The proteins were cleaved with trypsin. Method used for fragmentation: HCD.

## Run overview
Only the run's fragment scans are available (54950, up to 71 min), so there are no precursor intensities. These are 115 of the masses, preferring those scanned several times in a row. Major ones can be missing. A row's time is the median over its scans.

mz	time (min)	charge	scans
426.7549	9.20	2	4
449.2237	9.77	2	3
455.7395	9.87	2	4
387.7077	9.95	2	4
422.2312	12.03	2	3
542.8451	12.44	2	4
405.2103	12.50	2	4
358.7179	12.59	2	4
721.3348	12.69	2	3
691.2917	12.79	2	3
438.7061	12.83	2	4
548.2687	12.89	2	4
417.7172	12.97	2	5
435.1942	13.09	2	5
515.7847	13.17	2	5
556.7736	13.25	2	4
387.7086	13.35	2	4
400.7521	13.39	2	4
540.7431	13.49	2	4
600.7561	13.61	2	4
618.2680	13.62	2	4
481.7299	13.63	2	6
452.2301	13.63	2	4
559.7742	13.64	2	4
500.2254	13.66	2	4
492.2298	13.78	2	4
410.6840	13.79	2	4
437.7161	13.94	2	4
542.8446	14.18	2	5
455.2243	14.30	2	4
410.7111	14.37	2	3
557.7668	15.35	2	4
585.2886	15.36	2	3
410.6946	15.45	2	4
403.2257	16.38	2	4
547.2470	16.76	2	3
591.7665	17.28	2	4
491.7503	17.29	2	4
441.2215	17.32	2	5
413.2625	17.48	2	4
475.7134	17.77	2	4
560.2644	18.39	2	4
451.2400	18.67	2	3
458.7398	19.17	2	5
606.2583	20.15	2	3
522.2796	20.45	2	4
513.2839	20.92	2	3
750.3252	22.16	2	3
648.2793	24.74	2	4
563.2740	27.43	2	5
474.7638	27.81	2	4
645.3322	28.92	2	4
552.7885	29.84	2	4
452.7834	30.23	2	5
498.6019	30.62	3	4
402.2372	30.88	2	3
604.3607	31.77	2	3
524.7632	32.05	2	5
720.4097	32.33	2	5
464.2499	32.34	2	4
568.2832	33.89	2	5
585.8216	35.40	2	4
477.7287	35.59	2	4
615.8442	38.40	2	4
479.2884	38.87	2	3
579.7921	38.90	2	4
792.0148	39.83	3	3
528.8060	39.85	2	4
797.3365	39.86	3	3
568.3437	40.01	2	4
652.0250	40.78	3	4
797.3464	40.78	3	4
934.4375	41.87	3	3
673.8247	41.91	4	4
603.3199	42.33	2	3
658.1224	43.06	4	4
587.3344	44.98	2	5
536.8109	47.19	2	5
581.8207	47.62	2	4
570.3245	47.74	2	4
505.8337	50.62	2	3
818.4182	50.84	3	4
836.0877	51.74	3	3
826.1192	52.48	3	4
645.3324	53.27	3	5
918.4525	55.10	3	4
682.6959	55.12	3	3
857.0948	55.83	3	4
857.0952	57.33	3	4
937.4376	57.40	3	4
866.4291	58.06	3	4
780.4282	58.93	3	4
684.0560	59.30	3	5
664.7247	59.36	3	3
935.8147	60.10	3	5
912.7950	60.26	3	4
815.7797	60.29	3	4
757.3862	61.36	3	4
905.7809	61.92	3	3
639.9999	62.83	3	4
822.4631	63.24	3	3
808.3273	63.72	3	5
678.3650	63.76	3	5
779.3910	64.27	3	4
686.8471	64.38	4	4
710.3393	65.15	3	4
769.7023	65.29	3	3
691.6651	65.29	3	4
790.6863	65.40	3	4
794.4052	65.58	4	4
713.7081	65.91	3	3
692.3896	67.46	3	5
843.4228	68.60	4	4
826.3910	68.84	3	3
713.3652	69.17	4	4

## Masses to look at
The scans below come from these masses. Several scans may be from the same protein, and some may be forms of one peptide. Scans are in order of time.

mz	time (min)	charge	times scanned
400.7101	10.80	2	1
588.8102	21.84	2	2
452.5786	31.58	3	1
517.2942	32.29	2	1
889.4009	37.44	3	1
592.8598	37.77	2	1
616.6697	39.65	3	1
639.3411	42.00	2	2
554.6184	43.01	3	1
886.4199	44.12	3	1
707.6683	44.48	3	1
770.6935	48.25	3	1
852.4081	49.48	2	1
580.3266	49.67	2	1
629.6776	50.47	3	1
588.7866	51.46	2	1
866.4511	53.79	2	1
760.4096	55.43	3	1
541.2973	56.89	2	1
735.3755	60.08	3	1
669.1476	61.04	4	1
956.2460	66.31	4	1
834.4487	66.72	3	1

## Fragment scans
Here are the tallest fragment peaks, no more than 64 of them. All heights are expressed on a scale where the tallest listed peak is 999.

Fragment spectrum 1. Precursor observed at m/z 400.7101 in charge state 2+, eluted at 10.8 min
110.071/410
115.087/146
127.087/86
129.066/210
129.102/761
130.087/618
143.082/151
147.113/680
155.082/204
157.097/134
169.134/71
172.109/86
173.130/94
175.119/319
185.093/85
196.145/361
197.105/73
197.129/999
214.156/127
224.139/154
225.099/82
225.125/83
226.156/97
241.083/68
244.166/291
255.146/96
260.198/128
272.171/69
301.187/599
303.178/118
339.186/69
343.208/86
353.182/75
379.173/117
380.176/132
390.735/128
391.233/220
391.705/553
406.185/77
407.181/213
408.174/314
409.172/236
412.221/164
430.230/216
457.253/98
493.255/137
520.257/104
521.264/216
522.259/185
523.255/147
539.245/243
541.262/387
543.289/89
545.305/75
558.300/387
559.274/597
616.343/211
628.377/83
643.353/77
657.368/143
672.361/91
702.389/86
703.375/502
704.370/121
Likeliest peptide: QIEEGPK
Reliability: very strong
Fragment ions: 147.113: y_1, 244.166: y_2, 301.187: y_3, 430.230: y_4, 559.274: y_5, 672.361: y_6, 129.102: y_1-H2O, 130.087: y_1-NH3, 226.156: y_2-H2O, 412.221: y_4-H2O, 541.262: y_5-H2O, 224.139: b_2-H2O, 225.125: b_2-NH3, 353.182: b_3-H2O, 539.245: b_5-H2O, 214.156: a_2, 391.705: precursor-H2O++

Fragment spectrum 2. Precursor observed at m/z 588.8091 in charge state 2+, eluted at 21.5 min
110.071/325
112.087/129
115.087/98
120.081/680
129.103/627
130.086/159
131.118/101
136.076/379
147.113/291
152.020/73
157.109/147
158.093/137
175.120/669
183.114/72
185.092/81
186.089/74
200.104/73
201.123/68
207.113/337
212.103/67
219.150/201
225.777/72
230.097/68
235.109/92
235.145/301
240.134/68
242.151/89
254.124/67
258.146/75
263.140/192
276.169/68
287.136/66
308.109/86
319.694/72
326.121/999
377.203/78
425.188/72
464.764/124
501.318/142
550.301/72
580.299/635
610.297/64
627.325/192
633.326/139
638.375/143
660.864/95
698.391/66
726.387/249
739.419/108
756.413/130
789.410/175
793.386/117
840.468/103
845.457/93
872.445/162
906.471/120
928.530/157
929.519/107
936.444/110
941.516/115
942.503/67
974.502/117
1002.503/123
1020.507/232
Likeliest peptide: RNLGGEVFER
Reliability: very strong
Fragment ions: 175.120: y_1, 550.301: y_4, 793.386: y_7, 906.471: y_8, 1020.507: y_9, 627.325: b_6, 726.387: b_7, 1002.503: b_9, 157.109: y_1-H2O, 158.093: y_1-NH3, 287.136: y_2-NH3, 254.124: b_2-NH3, 610.297: b_6-NH3, 580.299: precursor-NH3++, 112.087: imm(R-NH3), 120.081: imm(F)

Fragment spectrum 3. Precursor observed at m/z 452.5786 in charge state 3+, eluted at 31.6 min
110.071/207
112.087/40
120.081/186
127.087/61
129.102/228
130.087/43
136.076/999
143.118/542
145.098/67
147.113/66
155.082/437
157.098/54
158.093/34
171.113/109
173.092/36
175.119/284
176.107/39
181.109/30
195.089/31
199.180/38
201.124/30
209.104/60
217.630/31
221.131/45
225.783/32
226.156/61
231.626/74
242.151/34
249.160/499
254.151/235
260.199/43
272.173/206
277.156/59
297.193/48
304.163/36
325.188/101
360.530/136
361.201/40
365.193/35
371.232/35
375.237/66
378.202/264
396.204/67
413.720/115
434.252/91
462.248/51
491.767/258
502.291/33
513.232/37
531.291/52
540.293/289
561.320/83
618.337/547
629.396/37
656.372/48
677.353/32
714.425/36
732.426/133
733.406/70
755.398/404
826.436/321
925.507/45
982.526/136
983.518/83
Likeliest peptide: IYPGVAHGWTVR
Reliability: very strong
Fragment ions: 175.119: y_1, 375.237: y_3, 561.320: y_4, 618.337: y_5, 755.398: y_6, 378.202: y_6++, 826.436: y_7, 413.720: y_7++, 925.507: y_8, 982.526: y_9, 491.767: y_9++, 540.293: y_10++, 360.530: y_10+++, 277.156: b_2, 158.093: y_1-NH3, 531.291: y_10-H2O++, 249.160: a_2, 127.087: int. PG-CO, 129.102: int. GV-CO, 143.118: int. VA-CO, 155.082: int. PG, 157.098: int. GV, 171.113: int. VA, 181.109: int. AH-CO, 195.089: int. HG, 201.124: int. TV, 209.104: int. AH, 254.151: int. PGV, 325.188: int. PGVA, 365.193: int. GVAH, 462.248: int. PGVAH, 110.071: imm(H), 112.087: imm(R-NH3), 136.076: imm(Y)

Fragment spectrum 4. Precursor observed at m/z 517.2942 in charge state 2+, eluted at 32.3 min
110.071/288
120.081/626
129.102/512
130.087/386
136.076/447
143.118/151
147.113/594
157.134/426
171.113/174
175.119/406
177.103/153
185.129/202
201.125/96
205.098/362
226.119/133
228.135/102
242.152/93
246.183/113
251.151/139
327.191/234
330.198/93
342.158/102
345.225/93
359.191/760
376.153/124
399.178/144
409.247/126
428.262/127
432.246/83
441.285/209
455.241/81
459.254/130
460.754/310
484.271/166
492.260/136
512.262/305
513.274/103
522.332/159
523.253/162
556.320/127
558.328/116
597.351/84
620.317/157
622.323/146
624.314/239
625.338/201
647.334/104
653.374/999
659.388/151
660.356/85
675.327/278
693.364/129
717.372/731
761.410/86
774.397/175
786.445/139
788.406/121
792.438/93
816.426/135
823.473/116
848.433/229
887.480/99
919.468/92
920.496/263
Likeliest peptide: LGGFHLYVK
Reliability: very strong
Fragment ions: 147.113: y_1, 246.183: y_2, 409.247: y_3, 522.332: y_4, 659.388: y_5, 330.198: y_5++, 432.246: y_7++, 920.496: y_8, 460.754: y_8++, 171.113: b_2, 228.135: b_3, 512.262: b_5, 625.338: b_6, 788.406: b_7, 887.480: b_8, 129.102: y_1-H2O, 130.087: y_1-NH3, 143.118: a_2, 484.271: a_5, 597.351: a_6, 342.158: int. GFH, 399.178: int. GGFH, 455.241: int. GFHL, 110.071: imm(H), 120.081: imm(F), 136.076: imm(Y)

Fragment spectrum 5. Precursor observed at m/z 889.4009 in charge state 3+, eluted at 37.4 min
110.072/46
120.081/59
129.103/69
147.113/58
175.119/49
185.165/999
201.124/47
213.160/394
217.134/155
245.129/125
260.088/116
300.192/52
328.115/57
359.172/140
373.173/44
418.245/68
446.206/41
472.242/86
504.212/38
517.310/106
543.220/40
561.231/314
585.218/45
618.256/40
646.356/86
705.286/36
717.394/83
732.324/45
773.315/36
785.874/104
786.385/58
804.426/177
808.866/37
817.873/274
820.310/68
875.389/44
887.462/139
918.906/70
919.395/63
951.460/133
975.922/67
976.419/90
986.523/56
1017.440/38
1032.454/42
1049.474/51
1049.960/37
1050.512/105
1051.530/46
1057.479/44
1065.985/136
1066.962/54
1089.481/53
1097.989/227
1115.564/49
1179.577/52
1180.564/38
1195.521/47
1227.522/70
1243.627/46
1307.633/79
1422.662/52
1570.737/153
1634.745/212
Likeliest peptide: VISGDPFNSDPDDQEVM(ox)SAEVRDK
Reliability: very strong
Fragment ions: 147.113: y_1, 418.245: y_3, 517.310: y_4, 646.356: y_5, 717.394: y_6, 804.426: y_7, 951.460: y_8, 1179.577: y_10, 1307.633: y_11, 1422.662: y_12, 1634.745: y_14, 817.873: y_14++, 875.389: y_15++, 918.906: y_16++, 975.922: y_17++, 1049.474: y_18++, 1097.989: y_19++, 1227.522: y_22++, 213.160: b_2, 300.192: b_3, 472.242: b_5, 129.103: y_1-H2O, 887.462: y_8-CH4SO, 1243.627: y_11-CH4SO, 1570.737: y_14-CH4SO, 785.874: y_14-CH4SO++, 808.866: y_14-H2O++, 1065.985: y_19-CH4SO++, 1089.481: y_19-NH3++, 1195.521: y_22-CH4SO++, 185.165: a_2, 201.124: int. IS, 217.134: int. PF-CO, 245.129: int. PF, 260.088: int. SGD, 328.115: int. DPD, 359.172: int. PFN, 373.173: int. ISGD, 446.206: int. PFNS, 504.212: int. QEVM(ox), 561.231: int. PFNSD, 585.218: int. PDDQE, 120.081: imm(F), 976.419: y_17++ M+1

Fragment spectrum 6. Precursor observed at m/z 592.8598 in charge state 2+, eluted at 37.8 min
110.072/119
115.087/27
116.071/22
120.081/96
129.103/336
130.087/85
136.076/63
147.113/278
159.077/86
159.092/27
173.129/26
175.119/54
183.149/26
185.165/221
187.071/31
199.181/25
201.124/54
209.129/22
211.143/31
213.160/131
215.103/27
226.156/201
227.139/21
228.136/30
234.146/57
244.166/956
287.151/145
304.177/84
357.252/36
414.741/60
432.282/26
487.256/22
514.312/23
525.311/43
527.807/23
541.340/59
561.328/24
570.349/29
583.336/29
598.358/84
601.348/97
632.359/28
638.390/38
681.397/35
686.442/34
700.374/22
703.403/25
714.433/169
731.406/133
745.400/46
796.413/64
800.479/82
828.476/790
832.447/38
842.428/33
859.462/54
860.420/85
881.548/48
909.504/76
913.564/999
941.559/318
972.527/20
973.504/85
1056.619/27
Likeliest peptide: FRPLSLNIPK
Reliability: very strong
Fragment ions: 147.113: y_1, 244.166: y_2, 357.252: y_3, 881.548: y_8, 304.177: b_2, 514.312: b_4, 601.348: b_5, 714.433: b_6, 828.476: b_7, 414.741: b_7++, 941.559: b_8, 129.103: y_1-H2O, 130.087: y_1-NH3, 226.156: y_2-H2O, 227.139: y_2-NH3, 287.151: b_2-NH3, 583.336: b_5-H2O, 686.442: a_6, 800.479: a_7, 913.564: a_8, 173.129: int. LS-CO, 183.149: int. PL-CO, 201.124: int. LS, 211.143: int. PL, 228.136: int. LN, 638.390: int. PLSLNI, 120.081: imm(F)

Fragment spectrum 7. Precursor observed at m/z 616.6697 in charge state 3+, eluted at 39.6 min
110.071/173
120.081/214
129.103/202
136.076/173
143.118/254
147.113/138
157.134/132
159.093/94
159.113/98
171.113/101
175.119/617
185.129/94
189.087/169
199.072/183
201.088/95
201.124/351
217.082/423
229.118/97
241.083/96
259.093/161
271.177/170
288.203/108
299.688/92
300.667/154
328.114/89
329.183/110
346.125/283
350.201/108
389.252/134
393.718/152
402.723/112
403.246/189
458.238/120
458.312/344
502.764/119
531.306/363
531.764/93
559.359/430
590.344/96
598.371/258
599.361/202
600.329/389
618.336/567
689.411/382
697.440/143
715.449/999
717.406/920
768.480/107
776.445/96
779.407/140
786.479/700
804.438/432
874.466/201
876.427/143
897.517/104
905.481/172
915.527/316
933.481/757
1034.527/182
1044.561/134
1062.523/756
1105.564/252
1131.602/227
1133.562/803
Likeliest peptide: RFVQSVSEEAVGTGLIR
Reliability: very strong
Fragment ions: 175.119: y_1, 288.203: y_2, 458.312: y_4, 559.359: y_5, 715.449: y_7, 786.479: y_8, 915.527: y_9, 1131.602: y_11, 403.246: b_3, 531.306: b_4, 618.336: b_5, 717.406: b_6, 804.438: b_7, 402.723: b_7++, 933.481: b_8, 1062.523: b_9, 531.764: b_9++, 1133.562: b_10, 271.177: y_2-NH3, 598.371: y_6-H2O, 299.688: y_6-H2O++, 697.440: y_7-H2O, 768.480: y_8-H2O, 897.517: y_9-H2O, 600.329: b_5-H2O, 300.667: b_5-H2O++, 350.201: b_6-H2O++, 393.718: b_7-H2O++, 458.238: b_8-H2O++, 590.344: a_5, 689.411: a_6, 776.445: a_7, 905.481: a_8, 1034.527: a_9, 1105.564: a_10, 143.118: int. AV-CO, 171.113: int. AV, 189.087: int. SE-CO, 199.072: int. SE-H2O, 201.088: int. EA, 217.082: int. SE, 241.083: int. EE-H2O, 259.093: int. EE, 328.114: int. SEE-H2O, 329.183: int. AVGT, 346.125: int. SEE, 120.081: imm(F)

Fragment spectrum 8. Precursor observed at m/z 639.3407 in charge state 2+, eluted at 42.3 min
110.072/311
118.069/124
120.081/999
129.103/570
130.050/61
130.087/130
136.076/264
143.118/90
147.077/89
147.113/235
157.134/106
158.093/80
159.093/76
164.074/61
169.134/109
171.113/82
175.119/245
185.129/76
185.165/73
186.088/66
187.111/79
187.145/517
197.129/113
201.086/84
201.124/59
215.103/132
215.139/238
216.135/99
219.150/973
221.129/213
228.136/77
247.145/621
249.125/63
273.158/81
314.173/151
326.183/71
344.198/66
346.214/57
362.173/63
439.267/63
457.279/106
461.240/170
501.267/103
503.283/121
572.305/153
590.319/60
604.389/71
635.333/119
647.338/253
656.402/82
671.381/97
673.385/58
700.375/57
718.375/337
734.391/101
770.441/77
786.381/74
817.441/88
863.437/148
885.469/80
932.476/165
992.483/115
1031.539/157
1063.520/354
Likeliest peptide: FVVDVAGSKIDQ
Reliability: moderate
Other candidates: FVVDVAGSKLDQ, very weak
Fragment ions (first sequence): 147.077: y_1, 503.283: y_4, 590.319: y_5, 647.338: y_6, 718.375: y_7, 817.441: y_8, 932.476: y_9, 1031.539: y_10, 247.145: b_2, 346.214: b_3, 461.240: b_4, 130.050: y_1-NH3, 572.305: y_5-H2O, 219.150: a_2, 143.118: int. VA-CO, 171.113: int. VA, 215.103: int. VD, 216.135: int. SK, 228.136: int. VAG, 273.158: int. GSK, 314.173: int. VVD, 120.081: imm(F)

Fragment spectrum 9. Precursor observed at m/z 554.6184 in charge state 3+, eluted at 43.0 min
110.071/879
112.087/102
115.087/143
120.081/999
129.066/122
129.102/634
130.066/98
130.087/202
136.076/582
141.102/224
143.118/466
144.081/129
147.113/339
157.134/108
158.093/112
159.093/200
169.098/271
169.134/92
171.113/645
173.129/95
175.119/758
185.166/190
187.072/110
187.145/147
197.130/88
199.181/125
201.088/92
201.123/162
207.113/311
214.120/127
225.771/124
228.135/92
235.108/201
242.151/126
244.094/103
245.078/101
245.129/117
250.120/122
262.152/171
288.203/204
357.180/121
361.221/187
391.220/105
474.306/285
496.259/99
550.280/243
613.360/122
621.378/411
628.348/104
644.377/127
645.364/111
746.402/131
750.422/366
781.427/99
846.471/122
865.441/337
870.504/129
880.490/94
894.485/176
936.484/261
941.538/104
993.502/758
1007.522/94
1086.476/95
Likeliest peptide: HGLDDLMVHQLVER
Reliability: strong
Fragment ions: 175.119: y_1, 644.377: y_5, 781.427: y_6, 391.220: y_6++, 880.490: y_7, 158.093: y_1-NH3, 110.071: imm(H), 112.087: imm(R-NH3)

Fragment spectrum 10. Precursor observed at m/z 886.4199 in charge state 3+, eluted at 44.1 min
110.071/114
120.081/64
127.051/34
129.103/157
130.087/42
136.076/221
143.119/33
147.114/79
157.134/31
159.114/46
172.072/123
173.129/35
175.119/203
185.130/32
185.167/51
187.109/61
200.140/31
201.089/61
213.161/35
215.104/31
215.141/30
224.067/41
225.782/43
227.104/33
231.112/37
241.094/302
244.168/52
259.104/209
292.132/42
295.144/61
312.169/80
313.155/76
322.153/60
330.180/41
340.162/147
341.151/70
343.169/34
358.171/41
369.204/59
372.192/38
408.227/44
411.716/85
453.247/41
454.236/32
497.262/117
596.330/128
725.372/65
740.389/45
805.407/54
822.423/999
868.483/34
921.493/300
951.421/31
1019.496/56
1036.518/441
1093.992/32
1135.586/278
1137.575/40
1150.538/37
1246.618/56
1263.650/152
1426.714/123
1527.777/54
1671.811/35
Likeliest peptide: GNSVLAEAEDGSTYQVDVPEVQGHR
Reliability: very strong
Fragment ions: 175.119: y_1, 369.204: y_3, 497.262: y_4, 596.330: y_5, 725.372: y_6, 822.423: y_7, 411.716: y_7++, 921.493: y_8, 1036.518: y_9, 1135.586: y_10, 1263.650: y_11, 1426.714: y_12, 1527.777: y_13, 1671.811: y_15, 1093.992: y_20++, 1150.538: y_21++, 172.072: b_2, 259.104: b_3, 358.171: b_4, 805.407: y_7-NH3, 1019.496: y_9-NH3, 1246.618: y_11-NH3, 241.094: b_3-H2O, 340.162: b_4-H2O, 341.151: b_4-NH3, 453.247: b_5-H2O, 454.236: b_5-NH3, 231.112: a_3, 330.180: a_4, 157.134: int. LA-CO, 159.114: int. SV-CO, 185.130: int. LA, 185.167: int. VL-CO, 187.109: int. SV, 201.089: int. AE, 213.161: int. VL, 215.104: int. VD, 227.104: int. PE, 292.132: int. YQ, 110.071: imm(H), 136.076: imm(Y)

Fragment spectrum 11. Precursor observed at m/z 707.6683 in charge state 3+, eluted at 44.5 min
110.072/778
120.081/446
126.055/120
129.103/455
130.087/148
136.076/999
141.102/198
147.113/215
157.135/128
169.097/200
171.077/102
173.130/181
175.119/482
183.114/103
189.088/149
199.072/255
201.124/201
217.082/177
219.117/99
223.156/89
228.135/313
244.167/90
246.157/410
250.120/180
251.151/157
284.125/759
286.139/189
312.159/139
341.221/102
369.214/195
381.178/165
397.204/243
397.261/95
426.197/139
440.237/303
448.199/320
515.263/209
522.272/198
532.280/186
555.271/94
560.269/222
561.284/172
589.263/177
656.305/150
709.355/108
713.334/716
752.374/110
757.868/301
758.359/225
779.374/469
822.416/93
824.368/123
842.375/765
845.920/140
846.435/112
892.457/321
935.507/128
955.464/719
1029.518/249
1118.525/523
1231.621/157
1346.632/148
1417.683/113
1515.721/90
Likeliest peptide: ESLNYPADLYLEGTDQHR
Reliability: very strong
Fragment ions: 175.119: y_1, 440.237: y_3, 555.271: y_4, 656.305: y_5, 713.334: y_6, 842.375: y_7, 955.464: y_8, 1118.525: y_9, 1231.621: y_10, 1346.632: y_11, 1417.683: y_12, 757.868: y_13++, 217.082: b_2, 824.368: y_7-H2O, 199.072: b_2-H2O, 312.159: b_3-H2O, 426.197: b_4-H2O, 589.263: b_5-H2O, 189.088: a_2, 141.102: int. PA-CO, 169.097: int. PA, 173.130: int. SL-CO, 183.114: int. SL-H2O, 201.124: int. SL, 228.135: int. LN, 284.125: int. PAD, 560.269: int. PADLY, 110.072: imm(H), 136.076: imm(Y)

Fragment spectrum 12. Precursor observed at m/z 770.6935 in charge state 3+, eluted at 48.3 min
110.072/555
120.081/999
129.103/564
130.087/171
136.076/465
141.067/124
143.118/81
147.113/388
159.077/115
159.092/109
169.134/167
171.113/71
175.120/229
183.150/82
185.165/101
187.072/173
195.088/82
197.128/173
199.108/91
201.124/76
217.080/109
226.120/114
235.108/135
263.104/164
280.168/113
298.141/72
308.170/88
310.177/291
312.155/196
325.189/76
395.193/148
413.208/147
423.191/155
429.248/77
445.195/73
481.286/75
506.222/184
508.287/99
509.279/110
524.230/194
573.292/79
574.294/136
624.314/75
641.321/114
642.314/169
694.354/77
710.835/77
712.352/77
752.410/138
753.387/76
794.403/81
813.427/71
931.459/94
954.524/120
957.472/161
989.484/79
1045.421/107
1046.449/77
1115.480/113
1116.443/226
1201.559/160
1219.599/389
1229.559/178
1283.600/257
Likeliest peptide: ADFDATVGIHPTSAEEFVTM(ox)R
Reliability: strong
Fragment ions: 175.120: y_1, 1283.600: y_11, 710.835: y_12++, 931.459: y_17++, 187.072: b_2, 1219.599: y_11-CH4SO, 159.077: a_2, 308.170: int. GIH, 110.072: imm(H), 120.081: imm(F)

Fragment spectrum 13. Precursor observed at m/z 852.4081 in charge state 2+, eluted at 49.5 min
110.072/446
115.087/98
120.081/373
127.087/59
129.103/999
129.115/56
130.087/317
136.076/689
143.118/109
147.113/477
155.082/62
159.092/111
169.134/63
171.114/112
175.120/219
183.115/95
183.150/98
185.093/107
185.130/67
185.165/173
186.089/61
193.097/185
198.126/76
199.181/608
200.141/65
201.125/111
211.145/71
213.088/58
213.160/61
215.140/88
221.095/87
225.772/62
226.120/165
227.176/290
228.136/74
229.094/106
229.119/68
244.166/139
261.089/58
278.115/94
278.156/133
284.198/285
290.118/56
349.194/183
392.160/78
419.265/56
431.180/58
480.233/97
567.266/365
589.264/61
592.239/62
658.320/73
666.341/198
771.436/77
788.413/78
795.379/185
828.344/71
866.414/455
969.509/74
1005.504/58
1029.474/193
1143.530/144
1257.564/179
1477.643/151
Likeliest peptide: LLGYNNYAEVSMAMK
Reliability: very strong
Fragment ions: 147.113: y_1, 278.156: y_2, 349.194: y_3, 480.233: y_4, 567.266: y_5, 666.341: y_6, 795.379: y_7, 866.414: y_8, 1029.474: y_9, 1143.530: y_10, 1257.564: y_11, 1477.643: y_13, 227.176: b_2, 284.198: b_3, 129.103: y_1-H2O, 130.087: y_1-NH3, 658.320: b_6-NH3, 199.181: a_2, 143.118: int. LG-CO, 171.114: int. LG, 193.097: int. GY-CO, 201.125: int. EV-CO, 221.095: int. GY, 229.094: int. NN, 229.119: int. EV, 278.115: int. YN, 290.118: int. SMA, 392.160: int. YNN, 136.076: imm(Y)

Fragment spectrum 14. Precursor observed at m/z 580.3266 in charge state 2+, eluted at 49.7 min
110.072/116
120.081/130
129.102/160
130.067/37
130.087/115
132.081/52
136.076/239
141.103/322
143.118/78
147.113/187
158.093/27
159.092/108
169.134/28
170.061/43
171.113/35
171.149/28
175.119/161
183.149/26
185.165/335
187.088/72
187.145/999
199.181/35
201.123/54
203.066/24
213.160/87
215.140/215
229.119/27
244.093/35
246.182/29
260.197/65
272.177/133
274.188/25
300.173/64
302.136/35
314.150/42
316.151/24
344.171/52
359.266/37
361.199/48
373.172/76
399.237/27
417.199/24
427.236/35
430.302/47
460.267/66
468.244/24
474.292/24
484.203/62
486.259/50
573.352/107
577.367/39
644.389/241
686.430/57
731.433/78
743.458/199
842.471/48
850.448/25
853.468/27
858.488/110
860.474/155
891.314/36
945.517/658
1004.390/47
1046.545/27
Likeliest peptide: TLSDVAIVWR
Reliability: very strong
Fragment ions: 175.119: y_1, 361.199: y_2, 460.267: y_3, 573.352: y_4, 644.389: y_5, 743.458: y_6, 858.488: y_7, 945.517: y_8, 215.140: b_2, 417.199: b_4, 158.093: y_1-NH3, 344.171: y_2-NH3, 187.145: a_2, 143.118: int. VA-CO, 171.113: int. VA, 185.165: int. IV-CO, 201.123: int. LS, 203.066: int. SD, 213.160: int. IV, 302.136: int. SDV, 316.151: int. LSD, 373.172: int. SDVA, 399.237: int. IVW, 159.092: imm(W)

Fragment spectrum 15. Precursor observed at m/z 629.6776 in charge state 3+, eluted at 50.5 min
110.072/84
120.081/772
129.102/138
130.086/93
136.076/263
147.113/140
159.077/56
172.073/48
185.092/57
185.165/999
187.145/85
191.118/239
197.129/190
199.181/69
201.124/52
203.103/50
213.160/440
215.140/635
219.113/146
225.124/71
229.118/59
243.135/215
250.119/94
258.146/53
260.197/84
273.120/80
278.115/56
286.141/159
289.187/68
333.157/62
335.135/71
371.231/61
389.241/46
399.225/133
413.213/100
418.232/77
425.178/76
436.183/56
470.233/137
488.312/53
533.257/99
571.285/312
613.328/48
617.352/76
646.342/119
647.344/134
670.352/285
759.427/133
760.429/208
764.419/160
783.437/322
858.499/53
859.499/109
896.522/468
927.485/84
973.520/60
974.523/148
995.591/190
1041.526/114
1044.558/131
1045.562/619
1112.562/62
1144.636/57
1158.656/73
Likeliest peptide: ELLTTGNYVLLVTGHEK
Reliability: very strong
Fragment ions: 147.113: y_1, 413.213: y_3, 470.233: y_4, 571.285: y_5, 670.352: y_6, 783.437: y_7, 896.522: y_8, 995.591: y_9, 1158.656: y_10, 243.135: b_2, 129.102: y_1-H2O, 130.086: y_1-NH3, 258.146: y_2-H2O, 225.124: b_2-H2O, 215.140: a_2, 273.120: int. TGN, 335.135: int. GNY, 371.231: int. LVTG, 425.178: int. TGHE, 436.183: int. TGNY, 110.072: imm(H), 136.076: imm(Y)
Another precursor seems to contribute: LVADVLLDEAAK/2 at m/z 628.86, with 213.160: b_2, 289.187: y_3, 399.225: b_4, 418.232: y_4, 533.257: y_5, 646.342: y_6, 759.427: y_7, 858.499: y_8, 973.520: y_9, 1044.558: y_10

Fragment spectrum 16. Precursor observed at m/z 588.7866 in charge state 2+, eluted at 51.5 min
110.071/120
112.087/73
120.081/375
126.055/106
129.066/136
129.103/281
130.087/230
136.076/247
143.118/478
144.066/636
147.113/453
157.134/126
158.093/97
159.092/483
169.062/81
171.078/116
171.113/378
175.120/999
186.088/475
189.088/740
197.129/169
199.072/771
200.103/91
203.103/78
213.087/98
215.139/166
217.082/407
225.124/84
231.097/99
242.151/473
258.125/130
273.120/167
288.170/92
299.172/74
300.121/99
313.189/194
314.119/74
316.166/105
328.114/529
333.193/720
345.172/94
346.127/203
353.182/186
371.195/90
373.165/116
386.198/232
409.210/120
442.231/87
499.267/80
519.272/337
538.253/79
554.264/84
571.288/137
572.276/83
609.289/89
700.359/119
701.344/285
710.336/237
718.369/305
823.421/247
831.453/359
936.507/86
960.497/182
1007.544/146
Likeliest peptide: DTELQAWWK
Reliability: very strong
Protein: Lipoxygenase (CFC21_060314, A0A9R1KFK0)
Fragment ions: 147.113: y_1, 333.193: y_2, 519.272: y_3, 718.369: y_5, 831.453: y_6, 960.497: y_7, 217.082: b_2, 346.127: b_3, 129.103: y_1-H2O, 130.087: y_1-NH3, 316.166: y_2-NH3, 701.344: y_5-NH3, 199.072: b_2-H2O, 328.114: b_3-H2O, 189.088: a_2, 200.103: int. QA, 203.103: int. TE-CO, 213.087: int. TE-H2O, 231.097: int. TE, 242.151: int. LQ, 258.125: int. AW, 313.189: int. LQA, 345.172: int. WW-CO, 353.182: int. ELQ-H2O, 371.195: int. ELQ, 373.165: int. WW, 442.231: int. ELQA, 499.267: int. LQAW, 159.092: imm(W)

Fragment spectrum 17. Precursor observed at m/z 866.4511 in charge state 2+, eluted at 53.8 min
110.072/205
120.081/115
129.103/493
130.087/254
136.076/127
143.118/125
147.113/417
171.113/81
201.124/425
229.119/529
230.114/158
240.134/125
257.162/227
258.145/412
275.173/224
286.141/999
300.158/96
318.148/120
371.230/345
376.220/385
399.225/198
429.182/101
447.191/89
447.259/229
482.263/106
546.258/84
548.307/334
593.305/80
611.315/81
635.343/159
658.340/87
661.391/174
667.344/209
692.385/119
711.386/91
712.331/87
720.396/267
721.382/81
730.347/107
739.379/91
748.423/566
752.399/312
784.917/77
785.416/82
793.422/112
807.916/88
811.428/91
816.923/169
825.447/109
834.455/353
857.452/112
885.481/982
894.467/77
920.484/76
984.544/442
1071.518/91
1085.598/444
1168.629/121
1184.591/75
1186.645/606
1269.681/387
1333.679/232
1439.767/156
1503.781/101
Likeliest peptide: VEGLM(ox)TTVHSLTATQK
Reliability: weak
Other candidates: VEGLM(ox)TTVHSITATQK, weak
Fragment ions (first sequence): 147.113: y_1, 275.173: y_2, 376.220: y_3, 447.259: y_4, 548.307: y_5, 661.391: y_6, 748.423: y_7, 885.481: y_8, 984.544: y_9, 1085.598: y_10, 1186.645: y_11, 1333.679: y_12, 667.344: y_12++, 1503.781: y_14, 752.399: y_14++, 816.923: y_15++, 229.119: b_2, 286.141: b_3, 399.225: b_4, 546.258: b_5, 1071.518: b_10, 1184.591: b_11, 129.103: y_1-H2O, 130.087: y_1-NH3, 257.162: y_2-H2O, 1168.629: y_11-H2O, 1269.681: y_12-CH4SO, 635.343: y_12-CH4SO++, 658.340: y_12-H2O++, 720.396: y_14-CH4SO++, 784.917: y_15-CH4SO++, 807.916: y_15-H2O++, 482.263: b_5-CH4SO, 730.347: b_7-H2O, 920.484: b_9-CH4SO, 201.124: a_2, 258.145: a_3, 371.230: a_4, 834.455: precursor-CH4SO++, 857.452: precursor-H2O++, 143.118: int. GL-CO, 171.113: int. GL, 230.114: int. TQ, 300.158: int. EGL, 318.148: int. GLM(ox), 447.191: int. EGLM(ox), 110.072: imm(H), 785.416: y_15-CH4SO++ M+1

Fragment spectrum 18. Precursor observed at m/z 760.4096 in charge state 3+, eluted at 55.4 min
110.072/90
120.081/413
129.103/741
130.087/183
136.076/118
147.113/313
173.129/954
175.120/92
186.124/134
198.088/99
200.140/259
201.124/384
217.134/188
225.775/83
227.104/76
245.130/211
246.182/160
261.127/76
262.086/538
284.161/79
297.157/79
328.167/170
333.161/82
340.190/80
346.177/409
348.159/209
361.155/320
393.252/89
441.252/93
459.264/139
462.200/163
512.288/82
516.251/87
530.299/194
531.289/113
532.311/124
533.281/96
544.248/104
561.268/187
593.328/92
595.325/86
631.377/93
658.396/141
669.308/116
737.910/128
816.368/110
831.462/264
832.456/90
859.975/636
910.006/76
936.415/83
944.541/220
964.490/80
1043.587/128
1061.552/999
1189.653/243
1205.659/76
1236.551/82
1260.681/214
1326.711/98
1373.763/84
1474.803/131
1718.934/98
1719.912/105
Likeliest peptide: SLM(ox)NVPFTLAKPELEAEFVK
Reliability: strong
Fragment ions: 147.113: y_1, 246.182: y_2, 393.252: y_3, 593.328: y_5, 964.490: y_8, 1061.552: y_9, 1189.653: y_10, 595.325: y_10++, 1260.681: y_11, 1373.763: y_12, 1474.803: y_13, 737.910: y_13++, 1718.934: y_15, 859.975: y_15++, 201.124: b_2, 348.159: b_3, 462.200: b_4, 561.268: b_5, 129.103: y_1-H2O, 130.087: y_1-NH3, 284.161: b_3-CH4SO, 544.248: b_5-NH3, 173.129: a_2, 200.140: int. AK, 217.134: int. PF-CO, 227.104: int. PE, 245.130: int. PF, 261.127: int. LM(ox), 262.086: int. M(ox)N, 328.167: int. PFT-H2O, 346.177: int. PFT, 361.155: int. M(ox)NV, 530.299: int. PFTLA, 669.308: int. PELEAE, 120.081: imm(F)

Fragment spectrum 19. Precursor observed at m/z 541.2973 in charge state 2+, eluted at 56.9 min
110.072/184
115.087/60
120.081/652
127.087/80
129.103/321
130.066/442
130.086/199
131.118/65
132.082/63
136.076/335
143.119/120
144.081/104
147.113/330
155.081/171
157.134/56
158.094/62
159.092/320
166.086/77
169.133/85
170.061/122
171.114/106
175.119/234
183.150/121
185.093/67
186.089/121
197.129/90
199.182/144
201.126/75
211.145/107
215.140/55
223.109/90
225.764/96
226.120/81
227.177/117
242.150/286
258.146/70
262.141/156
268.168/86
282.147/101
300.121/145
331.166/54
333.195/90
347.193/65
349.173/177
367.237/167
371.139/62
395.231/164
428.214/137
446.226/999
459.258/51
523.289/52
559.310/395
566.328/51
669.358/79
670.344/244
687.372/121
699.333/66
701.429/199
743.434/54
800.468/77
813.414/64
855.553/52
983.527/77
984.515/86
Likeliest peptide: (pyro)-QGLLQLPSDK
Reliability: very strong
Fragment ions: 147.113: y_1, 262.141: y_2, 349.173: y_3, 446.226: y_4, 559.310: y_5, 687.372: y_6, 282.147: b_3, 395.231: b_4, 523.289: b_5, 129.103: y_1-H2O, 130.086: y_1-NH3, 331.166: y_3-H2O, 428.214: y_4-H2O, 669.358: y_6-H2O, 670.344: y_6-NH3, 367.237: a_4, 300.121: int. PSD

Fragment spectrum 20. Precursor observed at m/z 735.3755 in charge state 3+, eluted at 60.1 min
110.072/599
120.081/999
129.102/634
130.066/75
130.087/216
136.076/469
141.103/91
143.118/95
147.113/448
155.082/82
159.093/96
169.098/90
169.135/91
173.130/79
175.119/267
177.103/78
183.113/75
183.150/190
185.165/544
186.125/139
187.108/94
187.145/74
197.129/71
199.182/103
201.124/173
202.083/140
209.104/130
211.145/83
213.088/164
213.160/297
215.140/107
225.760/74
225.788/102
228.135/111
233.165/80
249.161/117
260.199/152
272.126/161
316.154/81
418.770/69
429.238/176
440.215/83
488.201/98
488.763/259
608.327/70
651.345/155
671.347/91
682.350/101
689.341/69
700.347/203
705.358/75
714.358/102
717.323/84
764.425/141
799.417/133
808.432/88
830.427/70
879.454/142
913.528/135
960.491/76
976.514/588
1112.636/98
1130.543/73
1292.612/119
Likeliest peptide: LVTDVGDVINSDPDINNYLK
Reliability: very strong
Fragment ions: 147.113: y_1, 260.199: y_2, 651.345: y_5, 764.425: y_6, 879.454: y_7, 976.514: y_8, 488.763: y_8++, 1292.612: y_11, 213.160: b_2, 429.238: b_4, 700.347: b_7, 799.417: b_8, 129.102: y_1-H2O, 130.087: y_1-NH3, 682.350: b_7-H2O, 185.165: a_2, 272.126: int. DVG, 440.215: int. PDIN, 717.323: int. PDINNY, 136.076: imm(Y)

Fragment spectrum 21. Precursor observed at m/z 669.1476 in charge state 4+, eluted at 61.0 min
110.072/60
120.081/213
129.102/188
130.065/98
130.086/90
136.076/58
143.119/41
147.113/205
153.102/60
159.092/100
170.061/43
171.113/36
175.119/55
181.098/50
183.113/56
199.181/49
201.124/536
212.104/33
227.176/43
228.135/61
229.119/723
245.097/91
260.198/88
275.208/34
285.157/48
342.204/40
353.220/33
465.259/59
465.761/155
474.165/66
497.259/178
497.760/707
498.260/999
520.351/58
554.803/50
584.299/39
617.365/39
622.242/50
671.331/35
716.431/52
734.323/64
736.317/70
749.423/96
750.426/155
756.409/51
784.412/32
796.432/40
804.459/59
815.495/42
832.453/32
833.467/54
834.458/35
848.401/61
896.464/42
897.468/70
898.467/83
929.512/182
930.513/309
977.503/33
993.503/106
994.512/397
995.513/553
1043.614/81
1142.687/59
Likeliest peptide: LNGIALRVPTPNVSVVDLVVNVEKK
Reliability: strong
Fragment ions: 147.113: y_1, 275.208: y_2, 617.365: y_5, 716.431: y_6, 815.495: y_7, 1043.614: y_9, 1142.687: y_10, 228.135: b_2, 285.157: b_3, 129.102: y_1-H2O, 130.086: y_1-NH3

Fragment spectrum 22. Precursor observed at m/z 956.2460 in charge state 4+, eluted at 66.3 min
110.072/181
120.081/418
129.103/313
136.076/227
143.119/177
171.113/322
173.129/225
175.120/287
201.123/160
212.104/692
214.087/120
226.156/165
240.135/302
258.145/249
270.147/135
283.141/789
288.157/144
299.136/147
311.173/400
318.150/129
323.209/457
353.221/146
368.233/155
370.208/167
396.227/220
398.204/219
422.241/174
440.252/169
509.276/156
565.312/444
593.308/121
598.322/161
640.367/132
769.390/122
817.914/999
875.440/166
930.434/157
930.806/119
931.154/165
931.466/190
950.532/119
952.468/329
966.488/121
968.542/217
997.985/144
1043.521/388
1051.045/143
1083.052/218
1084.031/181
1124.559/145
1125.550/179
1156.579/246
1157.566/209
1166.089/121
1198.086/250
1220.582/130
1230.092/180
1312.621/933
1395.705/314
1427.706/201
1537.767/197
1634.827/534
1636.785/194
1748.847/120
Likeliest peptide: VASISLSPNVPGQIFM(ox)GLM(ox)VNPPKPGDISYDQYVR
Reliability: strong
Fragment ions: 175.120: y_1, 565.312: y_4, 930.434: y_7, 1043.521: y_8, 1312.621: y_11, 1537.767: y_13, 769.390: y_13++, 1634.827: y_14, 817.914: y_14++, 1748.847: y_15, 997.985: y_17++, 1083.052: y_19++, 1230.092: y_21++, 1427.706: y_25++, 931.466: y_34++++, 171.113: b_2, 258.145: b_3, 968.542: b_10, 1051.045: y_19-CH4SO++, 1395.705: y_25-CH4SO++, 240.135: b_3-H2O, 353.221: b_4-H2O, 440.252: b_5-H2O, 640.367: b_7-H2O, 950.532: b_10-H2O, 143.119: a_2, 173.129: int. SI-CO, 201.123: int. SI, 212.104: int. PN, 226.156: int. PK, 270.147: int. SIS-H2O, 283.141: int. PGQ, 288.157: int. SIS, 299.136: int. SPN, 311.173: int. PNV, 318.150: int. M(ox)GL, 323.209: int. PPK, 396.227: int. PGQI, 398.204: int. SPNV, 593.308: int. PNVPGQ, 120.081: imm(F), 136.076: imm(Y)

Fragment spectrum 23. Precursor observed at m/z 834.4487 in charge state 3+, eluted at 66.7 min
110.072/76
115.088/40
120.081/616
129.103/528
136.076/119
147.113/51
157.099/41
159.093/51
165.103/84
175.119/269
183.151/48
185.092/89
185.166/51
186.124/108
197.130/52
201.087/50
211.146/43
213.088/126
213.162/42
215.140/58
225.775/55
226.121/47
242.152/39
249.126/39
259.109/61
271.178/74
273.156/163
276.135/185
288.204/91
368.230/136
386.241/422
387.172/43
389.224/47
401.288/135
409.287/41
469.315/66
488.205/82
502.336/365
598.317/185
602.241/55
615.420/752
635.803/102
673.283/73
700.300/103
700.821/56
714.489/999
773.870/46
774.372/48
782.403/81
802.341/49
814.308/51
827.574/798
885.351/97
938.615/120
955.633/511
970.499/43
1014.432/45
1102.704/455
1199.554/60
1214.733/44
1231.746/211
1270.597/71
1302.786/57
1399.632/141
Likeliest peptide: SGKLPDPSSTDNAEFQLVLTIIR
Reliability: very strong
Fragment ions: 175.119: y_1, 288.204: y_2, 401.288: y_3, 502.336: y_4, 615.420: y_5, 714.489: y_6, 827.574: y_7, 955.633: y_8, 1102.704: y_9, 1231.746: y_10, 1302.786: y_11, 273.156: b_3, 386.241: b_4, 242.152: b_5++, 598.317: b_6, 782.403: b_8, 1199.554: b_12, 1270.597: b_13, 635.803: b_13++, 1399.632: b_14, 271.178: y_2-NH3, 938.615: y_8-NH3, 469.315: y_8-H2O++, 368.230: b_4-H2O, 157.099: int. PS-CO, 183.151: int. LP-CO, 185.092: int. PS, 185.166: int. LV-CO, 186.124: int. GK, 197.130: int. LT-H2O, 201.087: int. AE, 211.146: int. LP, 213.088: int. PD, 213.162: int. LV, 215.140: int. LT, 276.135: int. FQ, 602.241: int. PSSTDN, 120.081: imm(F)

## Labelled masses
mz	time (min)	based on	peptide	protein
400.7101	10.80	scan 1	QIEEGPK	-
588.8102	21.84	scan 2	RNLGGEVFER	-
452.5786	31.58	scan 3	IYPGVAHGWTVR	-
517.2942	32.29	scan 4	LGGFHLYVK	-
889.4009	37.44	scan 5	VISGDPFNSDPDDQEVM(ox)SAEVRDK	-
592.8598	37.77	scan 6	FRPLSLNIPK	-
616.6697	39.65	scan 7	RFVQSVSEEAVGTGLIR	-
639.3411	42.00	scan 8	FVVDVAGSKIDQ (I or L uncertain)	-
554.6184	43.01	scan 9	HGLDDLMVHQLVER	-
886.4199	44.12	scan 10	GNSVLAEAEDGSTYQVDVPEVQGHR	-
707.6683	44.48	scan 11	ESLNYPADLYLEGTDQHR	-
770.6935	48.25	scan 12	ADFDATVGIHPTSAEEFVTM(ox)R	-
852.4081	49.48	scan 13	LLGYNNYAEVSMAMK	-
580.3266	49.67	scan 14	TLSDVAIVWR	-
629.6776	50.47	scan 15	ELLTTGNYVLLVTGHEK	-
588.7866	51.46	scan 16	DTELQAWWK	Lipoxygenase (A0A9R1KFK0)
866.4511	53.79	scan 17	VEGLM(ox)TTVHSLTATQK (I or L uncertain)	-
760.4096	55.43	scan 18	SLM(ox)NVPFTLAKPELEAEFVK	-
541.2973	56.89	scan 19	(pyro)-QGLLQLPSDK	-
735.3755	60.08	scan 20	LVTDVGDVINSDPDINNYLK	-
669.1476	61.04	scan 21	LNGIALRVPTPNVSVVDLVVNVEKK	-
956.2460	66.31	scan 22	VASISLSPNVPGQIFM(ox)GLM(ox)VNPPKPGDISYDQYVR	-
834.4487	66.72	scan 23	SGKLPDPSSTDNAEFQLVLTIIR	-